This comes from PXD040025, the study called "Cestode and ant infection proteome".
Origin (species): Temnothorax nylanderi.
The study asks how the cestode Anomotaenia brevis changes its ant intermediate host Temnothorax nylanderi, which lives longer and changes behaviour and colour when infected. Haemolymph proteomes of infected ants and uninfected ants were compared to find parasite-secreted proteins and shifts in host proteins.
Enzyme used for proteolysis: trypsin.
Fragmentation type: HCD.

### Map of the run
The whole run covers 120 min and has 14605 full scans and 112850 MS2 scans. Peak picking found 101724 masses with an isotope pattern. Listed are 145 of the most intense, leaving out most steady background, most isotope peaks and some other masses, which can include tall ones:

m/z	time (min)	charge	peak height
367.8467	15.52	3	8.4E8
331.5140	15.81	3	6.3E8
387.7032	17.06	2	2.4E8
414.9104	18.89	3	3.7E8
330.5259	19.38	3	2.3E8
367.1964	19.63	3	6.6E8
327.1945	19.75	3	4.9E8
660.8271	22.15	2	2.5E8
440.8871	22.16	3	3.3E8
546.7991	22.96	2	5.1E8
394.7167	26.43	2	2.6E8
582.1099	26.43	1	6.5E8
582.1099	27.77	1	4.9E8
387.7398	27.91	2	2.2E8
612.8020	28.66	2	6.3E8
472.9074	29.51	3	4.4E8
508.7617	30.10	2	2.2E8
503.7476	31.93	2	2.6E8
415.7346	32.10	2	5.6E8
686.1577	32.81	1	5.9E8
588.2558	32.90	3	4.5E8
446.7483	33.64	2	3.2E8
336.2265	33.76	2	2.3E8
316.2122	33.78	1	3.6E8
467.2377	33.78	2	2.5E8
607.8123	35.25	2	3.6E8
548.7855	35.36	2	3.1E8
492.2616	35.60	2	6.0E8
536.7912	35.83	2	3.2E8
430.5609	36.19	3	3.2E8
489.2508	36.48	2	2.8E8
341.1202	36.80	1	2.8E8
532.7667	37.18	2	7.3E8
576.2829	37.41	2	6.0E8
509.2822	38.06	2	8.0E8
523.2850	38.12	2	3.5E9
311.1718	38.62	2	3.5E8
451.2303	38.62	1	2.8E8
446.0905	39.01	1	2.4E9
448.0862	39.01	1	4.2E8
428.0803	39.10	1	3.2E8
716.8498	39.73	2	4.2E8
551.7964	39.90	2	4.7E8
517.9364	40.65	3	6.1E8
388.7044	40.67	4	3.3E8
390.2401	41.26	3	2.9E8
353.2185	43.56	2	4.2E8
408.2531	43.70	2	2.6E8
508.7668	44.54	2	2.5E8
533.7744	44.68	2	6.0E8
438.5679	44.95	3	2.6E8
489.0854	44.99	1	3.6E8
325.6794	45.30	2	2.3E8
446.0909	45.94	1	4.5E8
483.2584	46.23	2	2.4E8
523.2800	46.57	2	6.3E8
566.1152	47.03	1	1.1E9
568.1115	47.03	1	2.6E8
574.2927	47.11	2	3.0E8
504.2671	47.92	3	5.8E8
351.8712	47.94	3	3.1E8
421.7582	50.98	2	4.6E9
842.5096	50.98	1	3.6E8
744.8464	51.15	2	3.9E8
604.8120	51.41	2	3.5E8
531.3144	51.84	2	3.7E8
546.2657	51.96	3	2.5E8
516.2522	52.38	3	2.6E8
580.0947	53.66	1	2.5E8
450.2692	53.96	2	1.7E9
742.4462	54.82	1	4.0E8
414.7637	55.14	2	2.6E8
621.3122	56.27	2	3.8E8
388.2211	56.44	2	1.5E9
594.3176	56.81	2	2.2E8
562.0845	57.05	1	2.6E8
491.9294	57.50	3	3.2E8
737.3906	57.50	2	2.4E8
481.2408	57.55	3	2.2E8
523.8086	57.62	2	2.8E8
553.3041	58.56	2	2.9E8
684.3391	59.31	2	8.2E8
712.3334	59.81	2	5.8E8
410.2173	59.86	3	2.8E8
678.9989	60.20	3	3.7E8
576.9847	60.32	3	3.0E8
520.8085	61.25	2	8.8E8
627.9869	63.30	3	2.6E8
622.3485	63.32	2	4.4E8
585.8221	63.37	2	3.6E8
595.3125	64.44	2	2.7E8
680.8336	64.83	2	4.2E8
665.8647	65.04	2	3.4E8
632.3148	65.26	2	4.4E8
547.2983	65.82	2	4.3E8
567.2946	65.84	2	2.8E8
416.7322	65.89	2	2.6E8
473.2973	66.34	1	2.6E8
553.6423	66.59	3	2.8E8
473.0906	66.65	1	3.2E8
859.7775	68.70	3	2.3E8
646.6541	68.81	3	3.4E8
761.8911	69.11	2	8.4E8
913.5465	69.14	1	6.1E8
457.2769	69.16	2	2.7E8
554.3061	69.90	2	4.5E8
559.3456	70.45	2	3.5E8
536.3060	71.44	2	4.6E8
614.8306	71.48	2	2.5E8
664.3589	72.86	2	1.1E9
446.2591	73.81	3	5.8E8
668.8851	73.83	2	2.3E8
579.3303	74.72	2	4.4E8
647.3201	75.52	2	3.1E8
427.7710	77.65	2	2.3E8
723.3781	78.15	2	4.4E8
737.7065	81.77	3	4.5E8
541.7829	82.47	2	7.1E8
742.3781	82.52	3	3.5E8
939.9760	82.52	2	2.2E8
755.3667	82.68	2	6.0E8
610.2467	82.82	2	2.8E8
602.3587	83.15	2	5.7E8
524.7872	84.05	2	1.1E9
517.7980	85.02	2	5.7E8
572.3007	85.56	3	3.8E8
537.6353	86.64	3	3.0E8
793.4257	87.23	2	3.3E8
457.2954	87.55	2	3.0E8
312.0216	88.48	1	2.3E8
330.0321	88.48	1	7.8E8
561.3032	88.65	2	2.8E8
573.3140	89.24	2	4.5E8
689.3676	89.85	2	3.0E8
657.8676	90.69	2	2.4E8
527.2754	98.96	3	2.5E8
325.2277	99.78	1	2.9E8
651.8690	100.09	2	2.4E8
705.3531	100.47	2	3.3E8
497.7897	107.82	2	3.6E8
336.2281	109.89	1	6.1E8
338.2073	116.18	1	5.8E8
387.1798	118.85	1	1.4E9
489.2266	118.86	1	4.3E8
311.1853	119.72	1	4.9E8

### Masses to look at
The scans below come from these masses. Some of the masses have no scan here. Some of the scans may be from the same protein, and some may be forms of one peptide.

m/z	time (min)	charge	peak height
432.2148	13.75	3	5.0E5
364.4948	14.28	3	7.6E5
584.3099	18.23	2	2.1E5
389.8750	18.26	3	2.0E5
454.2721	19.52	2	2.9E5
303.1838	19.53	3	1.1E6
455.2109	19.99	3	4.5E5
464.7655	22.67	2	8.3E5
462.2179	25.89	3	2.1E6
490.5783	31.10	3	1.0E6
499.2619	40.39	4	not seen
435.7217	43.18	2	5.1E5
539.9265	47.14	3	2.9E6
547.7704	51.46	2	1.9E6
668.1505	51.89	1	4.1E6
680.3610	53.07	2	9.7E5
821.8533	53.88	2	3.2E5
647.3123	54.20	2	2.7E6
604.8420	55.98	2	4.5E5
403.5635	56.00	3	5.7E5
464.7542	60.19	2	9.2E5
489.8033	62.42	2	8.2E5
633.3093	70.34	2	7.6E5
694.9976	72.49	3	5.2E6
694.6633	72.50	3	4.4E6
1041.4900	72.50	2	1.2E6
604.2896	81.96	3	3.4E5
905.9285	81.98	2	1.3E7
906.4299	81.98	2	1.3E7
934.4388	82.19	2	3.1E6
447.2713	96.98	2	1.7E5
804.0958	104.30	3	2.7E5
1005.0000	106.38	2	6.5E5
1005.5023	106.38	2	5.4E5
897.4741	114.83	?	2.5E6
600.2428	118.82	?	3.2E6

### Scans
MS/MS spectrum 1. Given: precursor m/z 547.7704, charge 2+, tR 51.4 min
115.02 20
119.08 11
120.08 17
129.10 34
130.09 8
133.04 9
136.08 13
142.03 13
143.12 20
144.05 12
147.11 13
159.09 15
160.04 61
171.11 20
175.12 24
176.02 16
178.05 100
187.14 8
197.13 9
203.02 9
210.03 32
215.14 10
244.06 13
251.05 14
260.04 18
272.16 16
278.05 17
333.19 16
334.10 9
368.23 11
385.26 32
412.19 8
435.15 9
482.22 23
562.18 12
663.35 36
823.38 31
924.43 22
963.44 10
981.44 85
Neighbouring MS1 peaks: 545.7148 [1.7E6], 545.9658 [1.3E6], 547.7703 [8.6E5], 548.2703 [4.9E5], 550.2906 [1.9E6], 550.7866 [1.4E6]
ID: IGTC(cam)DYPLR (confidence 99%)
Source protein: limulus clotting factor C (DBV15_03393, A0A4S2KLU7, Temnothorax longispinosus)
Fragment ions: Imm-C(cam) 133.04 | Imm-Y 136.08 | a2+ 143.12 | b2+ 171.11 | y1+ 175.12 | b3+ 272.16 | y3-NH3+ 368.23 | y3+ 385.26 | y6++ 412.19 | y8-H2O++ 482.22 | y5+ 663.35 | y6+ 823.38 | y7+ 924.43 | y8-H2O+ 963.44 | y8+ 981.44

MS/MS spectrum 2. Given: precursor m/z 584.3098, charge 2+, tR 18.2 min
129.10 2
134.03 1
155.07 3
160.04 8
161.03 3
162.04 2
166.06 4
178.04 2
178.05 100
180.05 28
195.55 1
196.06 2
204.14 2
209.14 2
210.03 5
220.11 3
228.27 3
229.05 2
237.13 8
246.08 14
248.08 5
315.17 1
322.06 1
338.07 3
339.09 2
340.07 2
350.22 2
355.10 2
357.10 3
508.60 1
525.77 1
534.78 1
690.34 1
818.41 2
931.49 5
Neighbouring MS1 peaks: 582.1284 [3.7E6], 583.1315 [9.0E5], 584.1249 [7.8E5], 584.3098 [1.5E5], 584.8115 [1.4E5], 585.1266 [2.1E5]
ID: VHLQTQQEGK (confidence 90%)
Source protein: Mitochondrial dicarboxylate carrier (LOC112462107, A0A6J1QLV9, Temnothorax curvispinosus)
Fragment ions: y1-H2O+ 129.10 | y2+ 204.14 | a2+ 209.14 | b2+ 237.13 | y3-H2O+ 315.17 | b3+ 350.22 | y9-H2O++ 525.77 | y9++ 534.78 | y6+ 690.34 | y7+ 818.41 | y8+ 931.49

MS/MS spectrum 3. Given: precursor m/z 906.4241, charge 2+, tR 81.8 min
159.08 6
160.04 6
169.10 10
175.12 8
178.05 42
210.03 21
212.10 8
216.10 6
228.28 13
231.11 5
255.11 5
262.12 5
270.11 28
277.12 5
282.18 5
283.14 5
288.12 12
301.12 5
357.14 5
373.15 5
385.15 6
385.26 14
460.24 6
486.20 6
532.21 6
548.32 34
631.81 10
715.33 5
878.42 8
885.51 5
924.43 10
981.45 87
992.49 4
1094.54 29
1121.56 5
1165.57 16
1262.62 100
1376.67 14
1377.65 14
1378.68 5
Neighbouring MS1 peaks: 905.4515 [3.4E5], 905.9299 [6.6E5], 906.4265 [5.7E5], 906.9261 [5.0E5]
ID: GTEFNPAIGTC(cam)DYPLR isolated at M+1 (confidence 85%) or GTEFN(deam)PAIGTC(cam)DYPLR (confidence 15%)
The 1 Da shift has two readings: isotope or deamidation.
Source protein: limulus clotting factor C (DBV15_03393, A0A4S2KLU7, Temnothorax longispinosus)
Fragment ions, taking the likeliest candidate: b2+ 159.08 | PA internal 169.10 | y1+ 175.12 | NP internal 212.10 | FN internal 262.12 | b3-H2O+ 270.11 | EF internal 277.12 | PAI internal 282.18 | NPA internal 283.14 | b3+ 288.12 | y3+ 385.26 | b5-NH3+ 532.21 | y4+ 548.32 | y11++ 631.81 | y7+ 924.43 | y8+ 981.45 | y9+ 1094.54 | y10+ 1165.57 | y11+ 1262.62 | y12+ 1376.67

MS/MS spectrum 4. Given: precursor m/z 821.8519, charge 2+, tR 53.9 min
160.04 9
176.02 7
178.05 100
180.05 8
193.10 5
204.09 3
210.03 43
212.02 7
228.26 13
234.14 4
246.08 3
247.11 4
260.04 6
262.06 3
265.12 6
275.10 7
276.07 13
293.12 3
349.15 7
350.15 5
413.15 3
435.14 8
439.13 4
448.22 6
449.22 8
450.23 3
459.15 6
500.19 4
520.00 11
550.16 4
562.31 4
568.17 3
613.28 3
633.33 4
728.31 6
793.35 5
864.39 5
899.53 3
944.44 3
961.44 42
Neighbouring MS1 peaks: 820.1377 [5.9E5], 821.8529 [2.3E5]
ID: EYC(cam)DIPAC(cam)GNIDSK isolated at M+1 (confidence 99%)
Source protein: limulus clotting factor C (DBV15_03393, A0A4S2KLU7, Temnothorax longispinosus)
Fragment ions: y2+ 234.14 | a2+ 265.12 | b2-H2O+ 275.10 | b2+ 293.12 | b3-H2O+ 435.14 | YC(cam)D internal 439.13 | PAC(cam)GN internal 500.19 | b4-H2O+ 550.16 | b4+ 568.17 | PAC(cam)GNI internal 613.28 | y6+ 633.33 | y7+ 793.35 | y8+ 864.39 | y9+ 961.44

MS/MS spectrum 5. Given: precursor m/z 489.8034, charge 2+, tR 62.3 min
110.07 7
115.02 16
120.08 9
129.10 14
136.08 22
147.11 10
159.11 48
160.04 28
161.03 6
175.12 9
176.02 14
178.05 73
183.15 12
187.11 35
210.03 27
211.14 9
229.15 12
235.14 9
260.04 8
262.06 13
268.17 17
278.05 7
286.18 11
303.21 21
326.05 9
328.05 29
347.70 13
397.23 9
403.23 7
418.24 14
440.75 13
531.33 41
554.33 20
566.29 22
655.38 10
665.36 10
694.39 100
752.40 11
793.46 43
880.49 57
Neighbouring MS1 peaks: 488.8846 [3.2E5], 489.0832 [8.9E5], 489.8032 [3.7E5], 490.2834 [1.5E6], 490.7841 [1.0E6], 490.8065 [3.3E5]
ID: IPLTPPNVK (confidence 90%)
Source protein: limulus clotting factor C (DBV15_03393, A0A4S2KLU7, Temnothorax longispinosus)
Fragment ions: y1-H2O+ 129.10 | y1+ 147.11 | a2+ 183.15 | b2+ 211.14 | y2-NH3+ 229.15 | y5+ 554.33 | y6+ 655.38

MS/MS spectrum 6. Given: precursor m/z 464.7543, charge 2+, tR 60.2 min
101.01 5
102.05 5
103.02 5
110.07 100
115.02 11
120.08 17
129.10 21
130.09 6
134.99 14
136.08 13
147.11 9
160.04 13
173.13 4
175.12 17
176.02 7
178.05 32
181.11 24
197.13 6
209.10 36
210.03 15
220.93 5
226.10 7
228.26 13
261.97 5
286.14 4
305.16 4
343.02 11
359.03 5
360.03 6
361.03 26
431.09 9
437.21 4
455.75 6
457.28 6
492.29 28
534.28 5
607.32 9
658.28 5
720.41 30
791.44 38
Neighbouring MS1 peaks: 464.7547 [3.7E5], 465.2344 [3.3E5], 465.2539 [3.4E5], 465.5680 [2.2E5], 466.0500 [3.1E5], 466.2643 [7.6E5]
ID: HALDGLFR (confidence 99%)
Source protein: Mitochondrial dicarboxylate carrier (LOC112462107, A0A6J1QLV9, Temnothorax curvispinosus)
Fragment ions: Imm-H 110.07 | Imm-F 120.08 | y1+ 175.12 | a2+ 181.11 | b2+ 209.10 | LDG internal 286.14 | y2-NH3+ 305.16 | b4+ 437.21 | precursor-H2O++ 455.75 | y4+ 492.29 | b6+ 607.32 | y6+ 720.41 | y7+ 791.44

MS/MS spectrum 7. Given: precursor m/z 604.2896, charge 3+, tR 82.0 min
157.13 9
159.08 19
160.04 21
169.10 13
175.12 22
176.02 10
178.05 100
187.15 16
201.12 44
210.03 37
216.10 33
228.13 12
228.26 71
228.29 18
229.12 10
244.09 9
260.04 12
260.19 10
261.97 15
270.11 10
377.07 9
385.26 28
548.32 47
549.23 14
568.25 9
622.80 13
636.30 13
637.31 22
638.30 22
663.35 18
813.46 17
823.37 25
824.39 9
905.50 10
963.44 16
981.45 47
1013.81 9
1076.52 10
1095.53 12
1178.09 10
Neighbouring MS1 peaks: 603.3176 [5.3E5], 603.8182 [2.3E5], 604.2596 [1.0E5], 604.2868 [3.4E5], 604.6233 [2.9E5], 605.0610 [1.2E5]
Against scan 1, this peptide measures about 716.32 Da heavier. Shared peaks include that scan's y1+, y3+, y5+, y6+ and y8+.
ID: GTEFNPAIGTC(cam)DYPLR (confidence 99%)
Source protein: limulus clotting factor C (DBV15_03393, A0A4S2KLU7, Temnothorax longispinosus)
Fragment ions: b2+ 159.08 | y1+ 175.12 | b3-H2O+ 270.11 | y3+ 385.26 | y4+ 548.32 | b5+ 549.23 | y11-H2O++ 622.80 | y5+ 663.35 | y6+ 823.37 | y8-H2O+ 963.44 | y8+ 981.45 | y9-H2O+ 1076.52

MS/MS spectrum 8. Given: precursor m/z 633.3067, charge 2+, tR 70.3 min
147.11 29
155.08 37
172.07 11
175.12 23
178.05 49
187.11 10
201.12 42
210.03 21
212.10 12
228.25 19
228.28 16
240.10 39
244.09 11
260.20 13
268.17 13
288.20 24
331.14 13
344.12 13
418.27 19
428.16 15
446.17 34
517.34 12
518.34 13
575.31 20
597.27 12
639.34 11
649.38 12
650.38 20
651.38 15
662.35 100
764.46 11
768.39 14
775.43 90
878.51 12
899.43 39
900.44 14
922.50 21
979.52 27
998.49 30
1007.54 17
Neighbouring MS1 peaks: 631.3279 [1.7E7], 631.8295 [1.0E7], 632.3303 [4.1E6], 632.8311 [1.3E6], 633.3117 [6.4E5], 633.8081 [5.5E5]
ID: DGNGFISSAELR (confidence 90%)
Source protein: Myosin-2 essential light chain isoform X1 (LOC112453765, A0A6J1PLB3, Temnothorax curvispinosus)
Fragment ions: y1+ 175.12 | y2+ 288.20 | b4+ 344.12 | y5+ 575.31 | y6+ 662.35 | y7+ 775.43 | y8+ 922.50 | y9+ 979.52

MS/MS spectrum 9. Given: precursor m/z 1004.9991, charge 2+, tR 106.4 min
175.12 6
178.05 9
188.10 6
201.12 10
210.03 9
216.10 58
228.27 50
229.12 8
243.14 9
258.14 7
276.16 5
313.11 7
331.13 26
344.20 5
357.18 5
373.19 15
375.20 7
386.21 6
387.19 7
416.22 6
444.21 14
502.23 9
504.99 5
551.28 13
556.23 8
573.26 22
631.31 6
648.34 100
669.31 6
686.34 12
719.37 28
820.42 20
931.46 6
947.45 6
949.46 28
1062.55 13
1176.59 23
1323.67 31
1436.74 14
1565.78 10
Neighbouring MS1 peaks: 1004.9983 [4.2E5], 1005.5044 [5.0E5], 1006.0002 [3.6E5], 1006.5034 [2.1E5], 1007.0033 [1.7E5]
ID: NTDLELFNIETAPFQEK (confidence 99%)
Source protein: limulus clotting factor C (DBV15_03393, A0A4S2KLU7, Temnothorax longispinosus)
Fragment ions: a2+ 188.10 | DL-CO internal 201.12 | b2+ 216.10 | DL internal 229.12 | LE internal 243.14 | y2-H2O+ 258.14 | y2+ 276.16 | b3-H2O+ 313.11 | b3+ 331.13 | NIE internal 357.18 | PFQ internal 373.19 | LFN internal 375.20 | y3-H2O+ 386.21 | y3-NH3+ 387.19 | b4+ 444.21 | PFQE internal 502.23 | y4+ 551.28 | b5-NH3+ 556.23 | b5+ 573.26 | y5-NH3+ 631.31 | y5+ 648.34 | b6-NH3+ 669.31 | b6+ 686.34 | y6+ 719.37 | y7+ 820.42 | y8-H2O+ 931.46 | b8+ 947.45 | y8+ 949.46 | y9+ 1062.55 | y10+ 1176.59 | y11+ 1323.67 | y12+ 1436.74 | y13+ 1565.78

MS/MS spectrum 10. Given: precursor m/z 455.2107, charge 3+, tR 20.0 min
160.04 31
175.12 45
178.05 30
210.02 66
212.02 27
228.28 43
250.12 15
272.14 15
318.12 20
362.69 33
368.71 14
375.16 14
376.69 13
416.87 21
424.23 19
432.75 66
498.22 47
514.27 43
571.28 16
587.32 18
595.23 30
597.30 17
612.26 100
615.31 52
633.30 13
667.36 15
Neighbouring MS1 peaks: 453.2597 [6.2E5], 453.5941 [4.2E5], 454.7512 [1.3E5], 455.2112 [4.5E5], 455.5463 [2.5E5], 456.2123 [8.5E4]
ID: DRLETHNYC(cam)R (confidence 99%)
Source protein: limulus clotting factor C (DBV15_03393, A0A4S2KLU7, Temnothorax longispinosus)
Fragment ions: y1+ 175.12 | b2+ 272.14 | y2-NH3+ 318.12 | y5++ 375.16 | b6++ 376.69 | y9+++ 416.87 | y3+ 498.22 | b4+ 514.27 | a5+ 587.32 | y4-NH3+ 595.23 | b5-H2O+ 597.30 | y4+ 612.26 | b5+ 615.31

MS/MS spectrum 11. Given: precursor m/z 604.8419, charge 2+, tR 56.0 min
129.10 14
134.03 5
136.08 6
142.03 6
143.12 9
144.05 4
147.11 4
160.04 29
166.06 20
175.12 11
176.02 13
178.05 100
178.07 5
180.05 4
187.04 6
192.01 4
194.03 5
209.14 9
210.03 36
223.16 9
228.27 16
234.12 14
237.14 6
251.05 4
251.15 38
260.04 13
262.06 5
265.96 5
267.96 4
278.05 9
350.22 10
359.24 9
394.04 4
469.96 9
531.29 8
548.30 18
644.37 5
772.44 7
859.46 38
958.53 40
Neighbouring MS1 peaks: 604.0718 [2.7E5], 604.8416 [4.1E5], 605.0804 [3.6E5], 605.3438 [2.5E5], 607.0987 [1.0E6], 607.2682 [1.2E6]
ID: IHVSQIGDALR (confidence 99%)
Source protein: Myosin-2 essential light chain isoform X1 (LOC112453765, A0A6J1PLB3, Temnothorax curvispinosus)
Fragment ions: y1+ 175.12 | a2+ 223.16 | b2+ 251.15 | b3+ 350.22 | y3+ 359.24 | y5+ 531.29 | y10++ 548.30 | y6+ 644.37 | y7+ 772.44 | y8+ 859.46 | y9+ 958.53

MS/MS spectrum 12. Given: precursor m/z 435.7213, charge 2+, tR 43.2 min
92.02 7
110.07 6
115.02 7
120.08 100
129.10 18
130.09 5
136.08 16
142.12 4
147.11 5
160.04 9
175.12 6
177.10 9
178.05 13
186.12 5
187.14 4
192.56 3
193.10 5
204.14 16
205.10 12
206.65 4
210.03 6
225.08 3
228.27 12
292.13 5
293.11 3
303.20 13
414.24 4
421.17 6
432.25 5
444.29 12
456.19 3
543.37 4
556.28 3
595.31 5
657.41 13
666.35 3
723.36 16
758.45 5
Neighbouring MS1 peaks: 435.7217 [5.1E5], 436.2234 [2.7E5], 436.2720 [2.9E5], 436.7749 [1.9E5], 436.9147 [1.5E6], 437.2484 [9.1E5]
ID: FGAYEVGK (confidence 99%)
Source protein: Mitochondrial dicarboxylate carrier (LOC112462107, A0A6J1QLV9, Temnothorax curvispinosus)
Fragment ions: Imm-F 120.08 | y1-H2O+ 129.10 | y1-NH3+ 130.09 | Imm-Y 136.08 | y1+ 147.11 | a2+ 177.10 | y2-H2O+ 186.12 | y2+ 204.14 | b2+ 205.10 | GAY internal 292.13 | YE internal 293.11 | y3+ 303.20 | y4-H2O+ 414.24 | GAYE internal 421.17 | y4+ 432.25 | y5+ 595.31 | y6+ 666.35 | y7+ 723.36

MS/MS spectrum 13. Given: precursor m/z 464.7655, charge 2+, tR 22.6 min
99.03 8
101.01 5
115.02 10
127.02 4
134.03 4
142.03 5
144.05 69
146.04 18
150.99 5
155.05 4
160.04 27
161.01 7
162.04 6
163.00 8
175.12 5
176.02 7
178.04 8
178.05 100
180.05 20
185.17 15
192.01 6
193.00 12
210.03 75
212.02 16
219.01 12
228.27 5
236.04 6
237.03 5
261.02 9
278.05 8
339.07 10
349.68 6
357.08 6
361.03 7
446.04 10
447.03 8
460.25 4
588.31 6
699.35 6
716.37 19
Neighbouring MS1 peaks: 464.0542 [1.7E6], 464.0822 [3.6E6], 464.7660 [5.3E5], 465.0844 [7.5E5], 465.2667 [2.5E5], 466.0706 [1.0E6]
ID: VIQQEGVR (confidence 90%)
Source protein: Mitochondrial dicarboxylate carrier (LOC112462107, A0A6J1QLV9, Temnothorax curvispinosus)
Fragment ions: y1+ 175.12 | a2+ 185.17 | y6-H2O++ 349.68 | y4+ 460.25 | y5+ 588.31 | y6-NH3+ 699.35 | y6+ 716.37

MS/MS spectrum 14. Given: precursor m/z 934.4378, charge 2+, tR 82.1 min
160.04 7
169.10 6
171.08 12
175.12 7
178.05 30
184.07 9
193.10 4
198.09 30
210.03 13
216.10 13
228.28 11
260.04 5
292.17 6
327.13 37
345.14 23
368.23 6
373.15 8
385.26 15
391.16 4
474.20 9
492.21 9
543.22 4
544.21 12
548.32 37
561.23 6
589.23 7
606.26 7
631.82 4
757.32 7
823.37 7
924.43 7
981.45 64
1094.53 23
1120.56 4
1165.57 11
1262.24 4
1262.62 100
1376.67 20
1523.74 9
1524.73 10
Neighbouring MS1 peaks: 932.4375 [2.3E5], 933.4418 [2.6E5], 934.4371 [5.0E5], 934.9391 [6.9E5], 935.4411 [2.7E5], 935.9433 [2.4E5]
Relative to scan 7, the neutral mass is about 57.01 Da heavier. Shared peaks include scan 7's y1+, y3+, y4+, y6+ and y8+. Shifted by that mass: that scan's b2+ to 216.10, b5+ to 606.26.
ID: (cam)-GTEFNPAIGTC(cam)DYPLR (confidence 55%)
Source protein: limulus clotting factor C (DBV15_03393, A0A4S2KLU7, Temnothorax longispinosus), if the peptide is right
Fragment ions: PA internal 169.10 | y1+ 175.12 | b2-H2O+ 198.09 | b2+ 216.10 | b3-H2O+ 327.13 | b3+ 345.14 | y3-NH3+ 368.23 | EFN-H2O internal 373.15 | y3+ 385.26 | EFN internal 391.16 | b4-H2O+ 474.20 | b4+ 492.21 | y4+ 548.32 | b5-NH3+ 589.23 | b5+ 606.26 | y11++ 631.82 | b7-NH3+ 757.32 | y6+ 823.37 | y7+ 924.43 | y8+ 981.45 | y9+ 1094.53 | y10+ 1165.57 | y11+ 1262.62 | y12+ 1376.67 | y13+ 1523.74 | y13+ 13C 1524.73

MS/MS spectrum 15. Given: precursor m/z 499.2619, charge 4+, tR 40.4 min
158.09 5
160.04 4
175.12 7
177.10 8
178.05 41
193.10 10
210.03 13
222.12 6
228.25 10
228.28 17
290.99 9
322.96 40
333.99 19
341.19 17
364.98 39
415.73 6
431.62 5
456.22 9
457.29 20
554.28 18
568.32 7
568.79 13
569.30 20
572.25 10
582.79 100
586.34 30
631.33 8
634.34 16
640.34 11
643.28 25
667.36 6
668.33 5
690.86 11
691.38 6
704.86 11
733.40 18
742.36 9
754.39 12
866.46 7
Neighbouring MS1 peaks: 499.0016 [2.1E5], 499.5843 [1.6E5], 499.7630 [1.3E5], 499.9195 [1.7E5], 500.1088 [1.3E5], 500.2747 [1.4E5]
ID: RPEDNLRPEGPFEGRPK (confidence 90%)
Source protein: LOW QUALITY PROTEIN: titin (LOC112466569, A0A6J1R637, Temnothorax curvispinosus)
Fragment ions: y7++ 415.73 | y4+ 457.29 | b9++ 554.28 | y5-H2O+ 568.32 | y5-NH3+ 569.30 | b10++ 582.79 | y5+ 586.34 | b11++ 631.33 | b12++ 704.86 | y6+ 733.40

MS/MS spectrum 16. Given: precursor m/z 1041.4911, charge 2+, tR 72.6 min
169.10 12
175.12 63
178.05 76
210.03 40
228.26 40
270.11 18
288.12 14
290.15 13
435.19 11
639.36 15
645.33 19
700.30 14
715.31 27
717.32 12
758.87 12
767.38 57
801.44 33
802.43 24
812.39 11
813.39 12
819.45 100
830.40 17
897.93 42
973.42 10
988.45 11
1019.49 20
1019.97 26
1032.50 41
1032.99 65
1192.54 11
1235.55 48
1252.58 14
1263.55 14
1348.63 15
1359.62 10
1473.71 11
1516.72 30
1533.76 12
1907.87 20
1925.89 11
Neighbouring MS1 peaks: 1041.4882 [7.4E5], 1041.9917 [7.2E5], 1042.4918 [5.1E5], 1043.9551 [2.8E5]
Relative to scan 7, the neutral mass is about 271.12 Da heavier. Recurring here: scan 7's y1+. Shifted by that mass: scan 7's y4+ to 819.45 (y6+ here), y8+ to 1252.58 (y10+ here).
ID: GTEFNPAIGTC(cam)DYPLRDR (confidence 90%)
Source protein: limulus clotting factor C (DBV15_03393, A0A4S2KLU7, Temnothorax longispinosus)
Fragment ions: PA internal 169.10 | y1+ 175.12 | b3-H2O+ 270.11 | b3+ 288.12 | y2+ 290.15 | b4+ 435.19 | y5-NH3+ 639.36 | b7-NH3+ 700.30 | b7+ 717.32 | y13-NH3++ 758.87 | y13++ 767.38 | y6-H2O+ 801.44 | y6-NH3+ 802.43 | b8-H2O+ 812.39 | b8-NH3+ 813.39 | y6+ 819.45 | b8+ 830.40 | y15++ 897.93 | precursor-NH3++ 1032.99 | y10-NH3+ 1235.55 | y10+ 1252.58 | b12+ 1263.55 | y11-NH3+ 1348.63 | y13-NH3+ 1516.72 | y13+ 1533.76 | b17+ 1907.87

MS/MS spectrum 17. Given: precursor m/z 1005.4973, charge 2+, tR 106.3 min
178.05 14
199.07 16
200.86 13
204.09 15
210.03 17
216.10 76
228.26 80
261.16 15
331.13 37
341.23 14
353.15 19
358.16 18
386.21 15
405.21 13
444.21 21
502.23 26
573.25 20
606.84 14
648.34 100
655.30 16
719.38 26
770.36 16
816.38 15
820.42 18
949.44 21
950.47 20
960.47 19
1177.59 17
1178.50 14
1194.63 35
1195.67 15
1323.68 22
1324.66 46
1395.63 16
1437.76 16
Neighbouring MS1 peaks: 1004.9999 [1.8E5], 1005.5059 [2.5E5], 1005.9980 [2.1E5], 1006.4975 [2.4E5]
Relative to scan 9, this peptide measures about 1.00 Da heavier. The peaks in common include that scan's b2+, b3+, b4+, b5+, y5+, y6+ and y7+. Moved by the same mass: that scan's y10+ to 1177.59, y11+ to 1324.66.
ID: NTDLELFN(deam)IETAPFQEK (confidence 55%) or NTDLELFNIETAPFQEK isolated at M+1 (confidence 35%)
The 1 Da shift has two readings: isotope or deamidation.
Source protein: limulus clotting factor C (DBV15_03393, A0A4S2KLU7, Temnothorax longispinosus)
Fragment ions, taking the likeliest candidate: b2-NH3+ 199.07 | b2+ 216.10 | LF internal 261.16 | b3+ 331.13 | DLE internal 358.16 | y3-H2O+ 386.21 | b4+ 444.21 | PFQE internal 502.23 | b5+ 573.25 | y5+ 648.34 | y6+ 719.38 | b7-NH3+ 816.38 | y7+ 820.42 | y10+ 1177.59 | y11+ 1324.66

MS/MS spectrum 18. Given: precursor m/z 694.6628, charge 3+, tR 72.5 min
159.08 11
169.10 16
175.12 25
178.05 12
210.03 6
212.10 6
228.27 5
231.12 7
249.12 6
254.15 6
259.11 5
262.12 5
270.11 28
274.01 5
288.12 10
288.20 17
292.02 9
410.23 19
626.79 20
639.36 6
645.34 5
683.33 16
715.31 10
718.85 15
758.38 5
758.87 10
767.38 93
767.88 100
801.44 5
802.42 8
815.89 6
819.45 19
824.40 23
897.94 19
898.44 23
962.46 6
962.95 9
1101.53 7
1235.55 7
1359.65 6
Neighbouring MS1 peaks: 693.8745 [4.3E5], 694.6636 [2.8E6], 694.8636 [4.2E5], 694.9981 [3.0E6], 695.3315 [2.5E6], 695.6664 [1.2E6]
The same neutral mass as scan 16, in a different charge state and at about the same time. Recurring here: that scan's b3+, y1+, y6+, y13++ and y15++.
ID: GTEFNPAIGTC(cam)DYPLRDR (confidence 99%)
Source protein: limulus clotting factor C (DBV15_03393, A0A4S2KLU7, Temnothorax longispinosus)
Fragment ions: b2+ 159.08 | PA internal 169.10 | y1+ 175.12 | NP internal 212.10 | FN internal 262.12 | b3-H2O+ 270.11 | b3+ 288.12 | y6++ 410.23 | y10++ 626.79 | y5-NH3+ 639.36 | y11++ 683.33 | y12++ 718.85 | y13-H2O++ 758.38 | y13-NH3++ 758.87 | y13++ 767.38 | y13++ 13C 767.88 | y6-H2O+ 801.44 | y6-NH3+ 802.42 | y14-NH3++ 815.89 | y6+ 819.45 | y14++ 824.40 | y15++ 897.94 | y15++ 13C 898.44 | y16++ 962.46 | y16++ 13C 962.95 | y10-NH3+ 1235.55

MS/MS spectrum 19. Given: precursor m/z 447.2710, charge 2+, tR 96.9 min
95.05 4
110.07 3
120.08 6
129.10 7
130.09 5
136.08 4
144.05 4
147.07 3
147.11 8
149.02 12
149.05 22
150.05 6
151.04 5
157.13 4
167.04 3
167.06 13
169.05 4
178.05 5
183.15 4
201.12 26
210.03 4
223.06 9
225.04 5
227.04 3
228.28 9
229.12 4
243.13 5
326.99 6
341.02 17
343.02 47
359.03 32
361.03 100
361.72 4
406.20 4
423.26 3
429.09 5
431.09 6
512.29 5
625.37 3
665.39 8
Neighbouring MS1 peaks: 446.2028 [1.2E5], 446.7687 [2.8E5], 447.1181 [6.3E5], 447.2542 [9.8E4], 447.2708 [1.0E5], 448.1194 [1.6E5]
ID: LGPLAFFK isolated at M+1 (confidence 85%)
Source protein: Mitochondrial dicarboxylate carrier (LOC112462107, A0A6J1QLV9, Temnothorax curvispinosus)
Fragment ions: Imm-F 120.08 | y1-H2O+ 129.10 | y1-NH3+ 130.09 | y1+ 147.11 | y6++ 361.72 | y4+ 512.29 | y5+ 625.37

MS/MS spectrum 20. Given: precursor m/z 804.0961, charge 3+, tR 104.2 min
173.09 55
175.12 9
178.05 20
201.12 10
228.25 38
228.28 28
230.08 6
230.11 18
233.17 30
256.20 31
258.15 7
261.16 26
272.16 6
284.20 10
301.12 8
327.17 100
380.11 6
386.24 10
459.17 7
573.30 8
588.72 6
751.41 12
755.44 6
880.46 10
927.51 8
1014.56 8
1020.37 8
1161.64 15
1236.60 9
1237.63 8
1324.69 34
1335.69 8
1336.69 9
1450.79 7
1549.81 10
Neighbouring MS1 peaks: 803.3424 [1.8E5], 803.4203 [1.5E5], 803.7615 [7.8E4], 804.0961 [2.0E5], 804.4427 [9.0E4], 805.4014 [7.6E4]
ID: LFVTNDAVTIVNELEVEHPAAK isolated at M+1 (confidence 90%)
Source protein: T-complex protein 1 subunit theta (LOC112455533, A0A6J1PWT5, Temnothorax curvispinosus)
Fragment ions: y2-NH3+ 201.12 | a2+ 233.17 | b2+ 261.16 | y3-NH3+ 272.16 | y4+ 386.24 | y7+ 751.41 | y8+ 880.46 | y11+ 1236.60 | y12+ 1335.69 | y12+ 13C 1336.69 | y14+ 1549.81

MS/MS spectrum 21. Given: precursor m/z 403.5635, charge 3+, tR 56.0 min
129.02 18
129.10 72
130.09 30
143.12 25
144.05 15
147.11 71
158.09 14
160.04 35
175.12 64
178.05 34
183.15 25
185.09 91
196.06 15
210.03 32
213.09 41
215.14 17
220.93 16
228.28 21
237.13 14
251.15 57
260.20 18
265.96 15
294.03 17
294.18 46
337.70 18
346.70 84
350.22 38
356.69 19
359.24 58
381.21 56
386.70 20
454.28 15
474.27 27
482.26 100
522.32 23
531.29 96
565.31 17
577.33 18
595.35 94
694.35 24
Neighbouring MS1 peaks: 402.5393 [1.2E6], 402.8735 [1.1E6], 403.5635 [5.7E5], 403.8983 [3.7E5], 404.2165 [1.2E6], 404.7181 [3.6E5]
Same neutral mass as scan 11, in a different charge state and at about the same time. Recurring here: scan 11's b2+, b3+, y1+, y3+ and y5+.
ID: IHVSQIGDALR (confidence 99%)
Source protein: Myosin-2 essential light chain isoform X1 (LOC112453765, A0A6J1PLB3, Temnothorax curvispinosus)
Fragment ions: y1-NH3+ 158.09 | y1+ 175.12 | b2+ 251.15 | b3+ 350.22 | y3+ 359.24 | y4+ 474.27 | y5+ 531.29 | b5+ 565.31

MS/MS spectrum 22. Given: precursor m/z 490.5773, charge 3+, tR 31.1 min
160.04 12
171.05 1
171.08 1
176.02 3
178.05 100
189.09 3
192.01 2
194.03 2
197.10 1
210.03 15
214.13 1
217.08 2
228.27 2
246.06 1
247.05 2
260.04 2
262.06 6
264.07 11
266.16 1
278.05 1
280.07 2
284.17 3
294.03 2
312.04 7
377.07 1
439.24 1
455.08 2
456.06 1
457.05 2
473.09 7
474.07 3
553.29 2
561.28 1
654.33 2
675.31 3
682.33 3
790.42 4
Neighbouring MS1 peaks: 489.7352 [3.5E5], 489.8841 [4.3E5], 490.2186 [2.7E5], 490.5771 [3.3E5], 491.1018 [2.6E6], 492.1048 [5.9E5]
ID: GRPQNEIDFEHK (confidence 90%)
Source protein: limulus clotting factor C (DBV15_03393, A0A4S2KLU7, Temnothorax longispinosus)
Fragment ions: b2-NH3+ 197.10 | b2+ 214.13 | y2-H2O+ 266.16 | y2+ 284.17 | b4+ 439.24 | b5+ 553.29 | a6+ 654.33 | y5+ 675.31 | b6+ 682.33

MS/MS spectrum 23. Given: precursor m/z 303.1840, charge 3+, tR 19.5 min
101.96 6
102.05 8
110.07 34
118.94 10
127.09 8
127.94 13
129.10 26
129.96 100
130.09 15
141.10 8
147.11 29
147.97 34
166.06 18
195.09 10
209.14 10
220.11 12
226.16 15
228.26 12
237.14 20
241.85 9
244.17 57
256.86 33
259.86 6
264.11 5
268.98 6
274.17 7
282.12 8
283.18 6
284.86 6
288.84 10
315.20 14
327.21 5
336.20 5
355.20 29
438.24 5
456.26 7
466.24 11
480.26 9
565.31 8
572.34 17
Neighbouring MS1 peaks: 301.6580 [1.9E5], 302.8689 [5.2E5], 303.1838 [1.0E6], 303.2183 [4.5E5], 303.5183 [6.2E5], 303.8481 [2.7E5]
ID: VVHGSIAPK (confidence 99%)
Source protein: limulus clotting factor C (DBV15_03393, A0A4S2KLU7, Temnothorax longispinosus)
Fragment ions: Imm-H 110.07 | y1-H2O+ 129.10 | y1-NH3+ 130.09 | y1+ 147.11 | y2-H2O+ 226.16 | y2+ 244.17 | HGS-H2O internal 264.11 | HGS internal 282.12 | y3+ 315.20 | b3+ 336.20 | y7++ 355.20 | b5+ 480.26 | y6+ 572.34

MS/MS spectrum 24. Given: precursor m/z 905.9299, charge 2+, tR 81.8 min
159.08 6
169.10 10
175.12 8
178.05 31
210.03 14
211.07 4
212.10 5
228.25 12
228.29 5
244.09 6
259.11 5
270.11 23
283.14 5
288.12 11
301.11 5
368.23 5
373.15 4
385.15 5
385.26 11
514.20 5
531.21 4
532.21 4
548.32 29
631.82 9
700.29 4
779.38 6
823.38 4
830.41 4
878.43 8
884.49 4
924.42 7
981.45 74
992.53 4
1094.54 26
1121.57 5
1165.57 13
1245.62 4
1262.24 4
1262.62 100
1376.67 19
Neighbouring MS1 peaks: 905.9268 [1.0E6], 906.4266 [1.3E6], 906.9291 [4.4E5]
The same neutral mass as scan 7, in a different charge state and at about the same time. Shared peaks include scan 7's b2+, y1+, y3+, y4+, y6+ and y8+.
ID: GTEFNPAIGTC(cam)DYPLR (confidence 99%)
Source protein: limulus clotting factor C (DBV15_03393, A0A4S2KLU7, Temnothorax longispinosus)
Fragment ions: b2+ 159.08 | PA internal 169.10 | y1+ 175.12 | NP internal 212.10 | b3-H2O+ 270.11 | NPA internal 283.14 | b3+ 288.12 | y3-NH3+ 368.23 | y3+ 385.26 | b5-H2O+ 531.21 | b5-NH3+ 532.21 | y4+ 548.32 | y11++ 631.82 | b7-NH3+ 700.29 | y6+ 823.38 | b8+ 830.41 | y7+ 924.42 | y8+ 981.45 | y9+ 1094.54 | y10+ 1165.57 | y11+ 1262.62 | y12+ 1376.67

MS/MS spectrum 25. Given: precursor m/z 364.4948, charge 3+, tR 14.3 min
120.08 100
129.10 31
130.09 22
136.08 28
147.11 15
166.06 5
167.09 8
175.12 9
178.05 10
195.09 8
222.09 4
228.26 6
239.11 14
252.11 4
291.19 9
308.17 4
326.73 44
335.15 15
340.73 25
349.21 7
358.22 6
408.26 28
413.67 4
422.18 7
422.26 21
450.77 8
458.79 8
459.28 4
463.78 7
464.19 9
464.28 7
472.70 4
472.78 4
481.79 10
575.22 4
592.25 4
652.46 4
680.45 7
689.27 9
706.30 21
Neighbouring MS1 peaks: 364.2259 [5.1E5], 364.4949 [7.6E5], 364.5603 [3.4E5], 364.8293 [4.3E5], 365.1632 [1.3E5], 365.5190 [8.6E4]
ID: FTHNQEC(cam)R (confidence 99%)
Source protein: limulus clotting factor C (DBV15_03393, A0A4S2KLU7, Temnothorax longispinosus)
Fragment ions: Imm-F 120.08 | y1+ 175.12 | y2+ 335.15 | y6-NH3++ 413.67 | y6++ 422.18 | y3+ 464.19 | y7++ 472.70 | y4-NH3+ 575.22 | y4+ 592.25 | y5-NH3+ 689.27 | y5+ 706.30

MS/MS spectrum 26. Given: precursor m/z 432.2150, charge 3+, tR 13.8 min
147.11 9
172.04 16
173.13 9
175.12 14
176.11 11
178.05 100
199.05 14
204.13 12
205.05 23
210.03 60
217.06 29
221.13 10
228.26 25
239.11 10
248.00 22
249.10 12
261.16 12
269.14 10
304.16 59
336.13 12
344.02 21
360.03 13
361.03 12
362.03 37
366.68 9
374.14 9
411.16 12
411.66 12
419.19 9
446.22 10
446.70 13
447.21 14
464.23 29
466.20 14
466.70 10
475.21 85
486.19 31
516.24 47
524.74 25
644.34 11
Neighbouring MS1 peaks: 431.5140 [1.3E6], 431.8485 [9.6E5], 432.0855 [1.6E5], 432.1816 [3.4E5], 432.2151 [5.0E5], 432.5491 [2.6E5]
ID: FTHQHKPDER (confidence 99%)
Source protein: Myosin-2 essential light chain isoform X1 (LOC112453765, A0A6J1PLB3, Temnothorax curvispinosus)
Fragment ions: y1+ 175.12 | a2+ 221.13 | y2+ 304.16 | y3+ 419.19 | y7-H2O++ 446.22 | y4+ 516.24 | y5+ 644.34

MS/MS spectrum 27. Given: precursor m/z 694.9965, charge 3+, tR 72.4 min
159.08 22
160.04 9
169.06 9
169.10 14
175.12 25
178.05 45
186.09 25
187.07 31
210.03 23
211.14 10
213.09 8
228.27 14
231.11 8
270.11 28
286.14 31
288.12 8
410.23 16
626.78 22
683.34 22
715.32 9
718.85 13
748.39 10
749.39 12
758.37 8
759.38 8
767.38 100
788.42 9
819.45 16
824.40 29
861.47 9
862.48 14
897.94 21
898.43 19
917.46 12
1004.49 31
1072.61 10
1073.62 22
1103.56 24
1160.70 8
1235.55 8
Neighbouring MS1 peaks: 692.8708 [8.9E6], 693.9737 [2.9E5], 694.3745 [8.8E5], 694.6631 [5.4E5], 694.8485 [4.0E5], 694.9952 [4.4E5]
ID: GTEFNPAIGTC(cam)DYPLRDR isolated at M+1 (confidence 99%)
Source protein: limulus clotting factor C (DBV15_03393, A0A4S2KLU7, Temnothorax longispinosus)
Fragment ions: b2+ 159.08 | PA internal 169.10 | y1+ 175.12 | PL internal 211.14 | b3-H2O+ 270.11 | b3+ 288.12 | y6++ 410.23 | y11++ 683.34 | y12++ 718.85 | y13-H2O++ 758.37 | y13++ 767.38 | y6+ 819.45 | y14++ 824.40 | y15++ 897.94 | y10-NH3+ 1235.55

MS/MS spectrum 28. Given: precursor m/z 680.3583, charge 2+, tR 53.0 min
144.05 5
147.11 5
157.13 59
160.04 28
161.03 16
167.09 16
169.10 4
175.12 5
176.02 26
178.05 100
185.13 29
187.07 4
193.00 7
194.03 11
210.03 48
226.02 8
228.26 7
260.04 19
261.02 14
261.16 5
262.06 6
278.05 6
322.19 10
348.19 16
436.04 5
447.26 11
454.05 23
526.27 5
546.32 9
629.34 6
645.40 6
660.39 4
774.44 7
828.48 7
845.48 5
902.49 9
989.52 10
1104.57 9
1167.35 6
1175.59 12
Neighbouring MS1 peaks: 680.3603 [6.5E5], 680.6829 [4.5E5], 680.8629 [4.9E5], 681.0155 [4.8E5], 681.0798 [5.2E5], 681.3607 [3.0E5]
ID: AIADSGAEVVVSGGK (confidence 99%)
Source protein: T-complex protein 1 subunit theta (LOC112455533, A0A6J1PWT5, Temnothorax curvispinosus)
Fragment ions: y1+ 147.11 | a2+ 157.13 | b2+ 185.13 | y3+ 261.16 | y4+ 348.19 | y5+ 447.26 | y6+ 546.32 | y7+ 645.40 | y8+ 774.44 | y9+ 845.48 | y10+ 902.49 | y11+ 989.52 | y12+ 1104.57 | y13+ 1175.59

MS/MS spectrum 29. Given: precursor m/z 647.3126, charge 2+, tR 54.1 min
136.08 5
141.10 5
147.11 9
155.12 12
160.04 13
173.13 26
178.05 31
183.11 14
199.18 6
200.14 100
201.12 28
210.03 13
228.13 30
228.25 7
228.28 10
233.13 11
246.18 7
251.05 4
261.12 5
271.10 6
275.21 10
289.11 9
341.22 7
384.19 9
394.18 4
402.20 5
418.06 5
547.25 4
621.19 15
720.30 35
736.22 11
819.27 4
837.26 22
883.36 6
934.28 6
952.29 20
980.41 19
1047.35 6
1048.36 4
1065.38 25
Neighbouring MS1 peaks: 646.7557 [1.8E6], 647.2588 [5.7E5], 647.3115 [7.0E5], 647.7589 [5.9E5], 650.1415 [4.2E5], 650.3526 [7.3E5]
ID: TVLPYPNDC(cam)SK (confidence 99%)
Source protein: limulus clotting factor C (DBV15_03393, A0A4S2KLU7, Temnothorax longispinosus)
Fragment ions: Imm-Y 136.08 | y1+ 147.11 | a2+ 173.13 | b2-H2O+ 183.11 | b2+ 201.12 | y3+ 394.18 | y9++ 547.25 | y6+ 720.30 | y7+ 883.36 | y8+ 980.41

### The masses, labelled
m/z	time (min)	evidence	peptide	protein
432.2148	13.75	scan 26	FTHQHKPDER	Myosin-2 essential light chain isoform X1 (A0A6J1PLB3)
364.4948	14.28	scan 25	FTHNQEC(cam)R	limulus clotting factor C (A0A4S2KLU7)
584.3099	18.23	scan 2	VHLQTQQEGK	Mitochondrial dicarboxylate carrier (A0A6J1QLV9)
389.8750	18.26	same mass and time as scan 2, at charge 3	VHLQTQQEGK	Mitochondrial dicarboxylate carrier (A0A6J1QLV9)
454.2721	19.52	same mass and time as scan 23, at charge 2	VVHGSIAPK	limulus clotting factor C (A0A4S2KLU7)
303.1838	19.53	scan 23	VVHGSIAPK	limulus clotting factor C (A0A4S2KLU7)
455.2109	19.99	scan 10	DRLETHNYC(cam)R	limulus clotting factor C (A0A4S2KLU7)
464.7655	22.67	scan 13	VIQQEGVR	Mitochondrial dicarboxylate carrier (A0A6J1QLV9)
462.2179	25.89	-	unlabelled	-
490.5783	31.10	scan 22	GRPQNEIDFEHK	limulus clotting factor C (A0A4S2KLU7)
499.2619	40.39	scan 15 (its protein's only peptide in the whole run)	RPEDNLRPEGPFEGRPK	LOW QUALITY PROTEIN: titin (A0A6J1R637) (rests on one peptide)
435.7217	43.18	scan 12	FGAYEVGK	Mitochondrial dicarboxylate carrier (A0A6J1QLV9)
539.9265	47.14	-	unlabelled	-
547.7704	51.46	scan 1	IGTC(cam)DYPLR	limulus clotting factor C (A0A4S2KLU7)
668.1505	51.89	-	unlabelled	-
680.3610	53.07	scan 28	AIADSGAEVVVSGGK	T-complex protein 1 subunit theta (A0A6J1PWT5)
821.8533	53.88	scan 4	EYC(cam)DIPAC(cam)GNIDSK isolated at M+1	limulus clotting factor C (A0A4S2KLU7)
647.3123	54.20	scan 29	TVLPYPNDC(cam)SK	limulus clotting factor C (A0A4S2KLU7)
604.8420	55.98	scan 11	IHVSQIGDALR	Myosin-2 essential light chain isoform X1 (A0A6J1PLB3)
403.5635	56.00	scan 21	IHVSQIGDALR	Myosin-2 essential light chain isoform X1 (A0A6J1PLB3)
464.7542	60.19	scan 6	HALDGLFR	Mitochondrial dicarboxylate carrier (A0A6J1QLV9)
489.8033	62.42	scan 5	IPLTPPNVK	limulus clotting factor C (A0A4S2KLU7)
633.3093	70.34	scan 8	DGNGFISSAELR	Myosin-2 essential light chain isoform X1 (A0A6J1PLB3)
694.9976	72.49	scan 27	GTEFNPAIGTC(cam)DYPLRDR isolated at M+1	limulus clotting factor C (A0A4S2KLU7)
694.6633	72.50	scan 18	GTEFNPAIGTC(cam)DYPLRDR	limulus clotting factor C (A0A4S2KLU7)
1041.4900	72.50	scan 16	GTEFNPAIGTC(cam)DYPLRDR	limulus clotting factor C (A0A4S2KLU7)
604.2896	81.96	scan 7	GTEFNPAIGTC(cam)DYPLR	limulus clotting factor C (A0A4S2KLU7)
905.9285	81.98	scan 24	GTEFNPAIGTC(cam)DYPLR	limulus clotting factor C (A0A4S2KLU7)
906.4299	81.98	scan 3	GTEFNPAIGTC(cam)DYPLR isolated at M+1	limulus clotting factor C (A0A4S2KLU7)
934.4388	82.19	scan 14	(cam)-GTEFNPAIGTC(cam)DYPLR (uncertain)	limulus clotting factor C (A0A4S2KLU7), if the peptide is right
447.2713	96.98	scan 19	LGPLAFFK isolated at M+1	Mitochondrial dicarboxylate carrier (A0A6J1QLV9)
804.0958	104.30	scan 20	LFVTNDAVTIVNELEVEHPAAK isolated at M+1	T-complex protein 1 subunit theta (A0A6J1PWT5)
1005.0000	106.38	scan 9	NTDLELFNIETAPFQEK	limulus clotting factor C (A0A4S2KLU7)
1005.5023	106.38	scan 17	NTDLELFN(deam)IETAPFQEK (uncertain)	limulus clotting factor C (A0A4S2KLU7)
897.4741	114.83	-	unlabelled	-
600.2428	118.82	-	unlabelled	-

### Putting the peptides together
- Scans 1, 3, 4, 5, 7, 9, 10, 16, 17, 18, 22, 23, 24, 25, 27 and 29: 11 peptides of limulus clotting factor C (DBV15_03393, A0A4S2KLU7, Temnothorax longispinosus). These scans cover residues 419-429, 446-463, 631-642, 837-845, 1561-1577, 1695-1702, 1926-1935, 1955-1968 and 2414-2422 of its 2660 residues. Scan 14 may belong here too.
- Scans 2, 6, 12, 13 and 19: 5 peptides of Mitochondrial dicarboxylate carrier (LOC112462107, A0A6J1QLV9, Temnothorax curvispinosus). These scans cover residues 8-17, 55-62, 118-133 and 223-230 of its 268 residues.
- Scans 8, 11, 21 and 26: 3 peptides of Myosin-2 essential light chain isoform X1 (LOC112453765, A0A6J1PLB3, Temnothorax curvispinosus). These scans cover residues 35-45, 59-68 and 103-114 of its 155 residues.
- Scans 20 and 28: 2 peptides of T-complex protein 1 subunit theta (LOC112455533, A0A6J1PWT5, Temnothorax curvispinosus). These scans cover residues 63-84 and 282-296 of its 545 residues.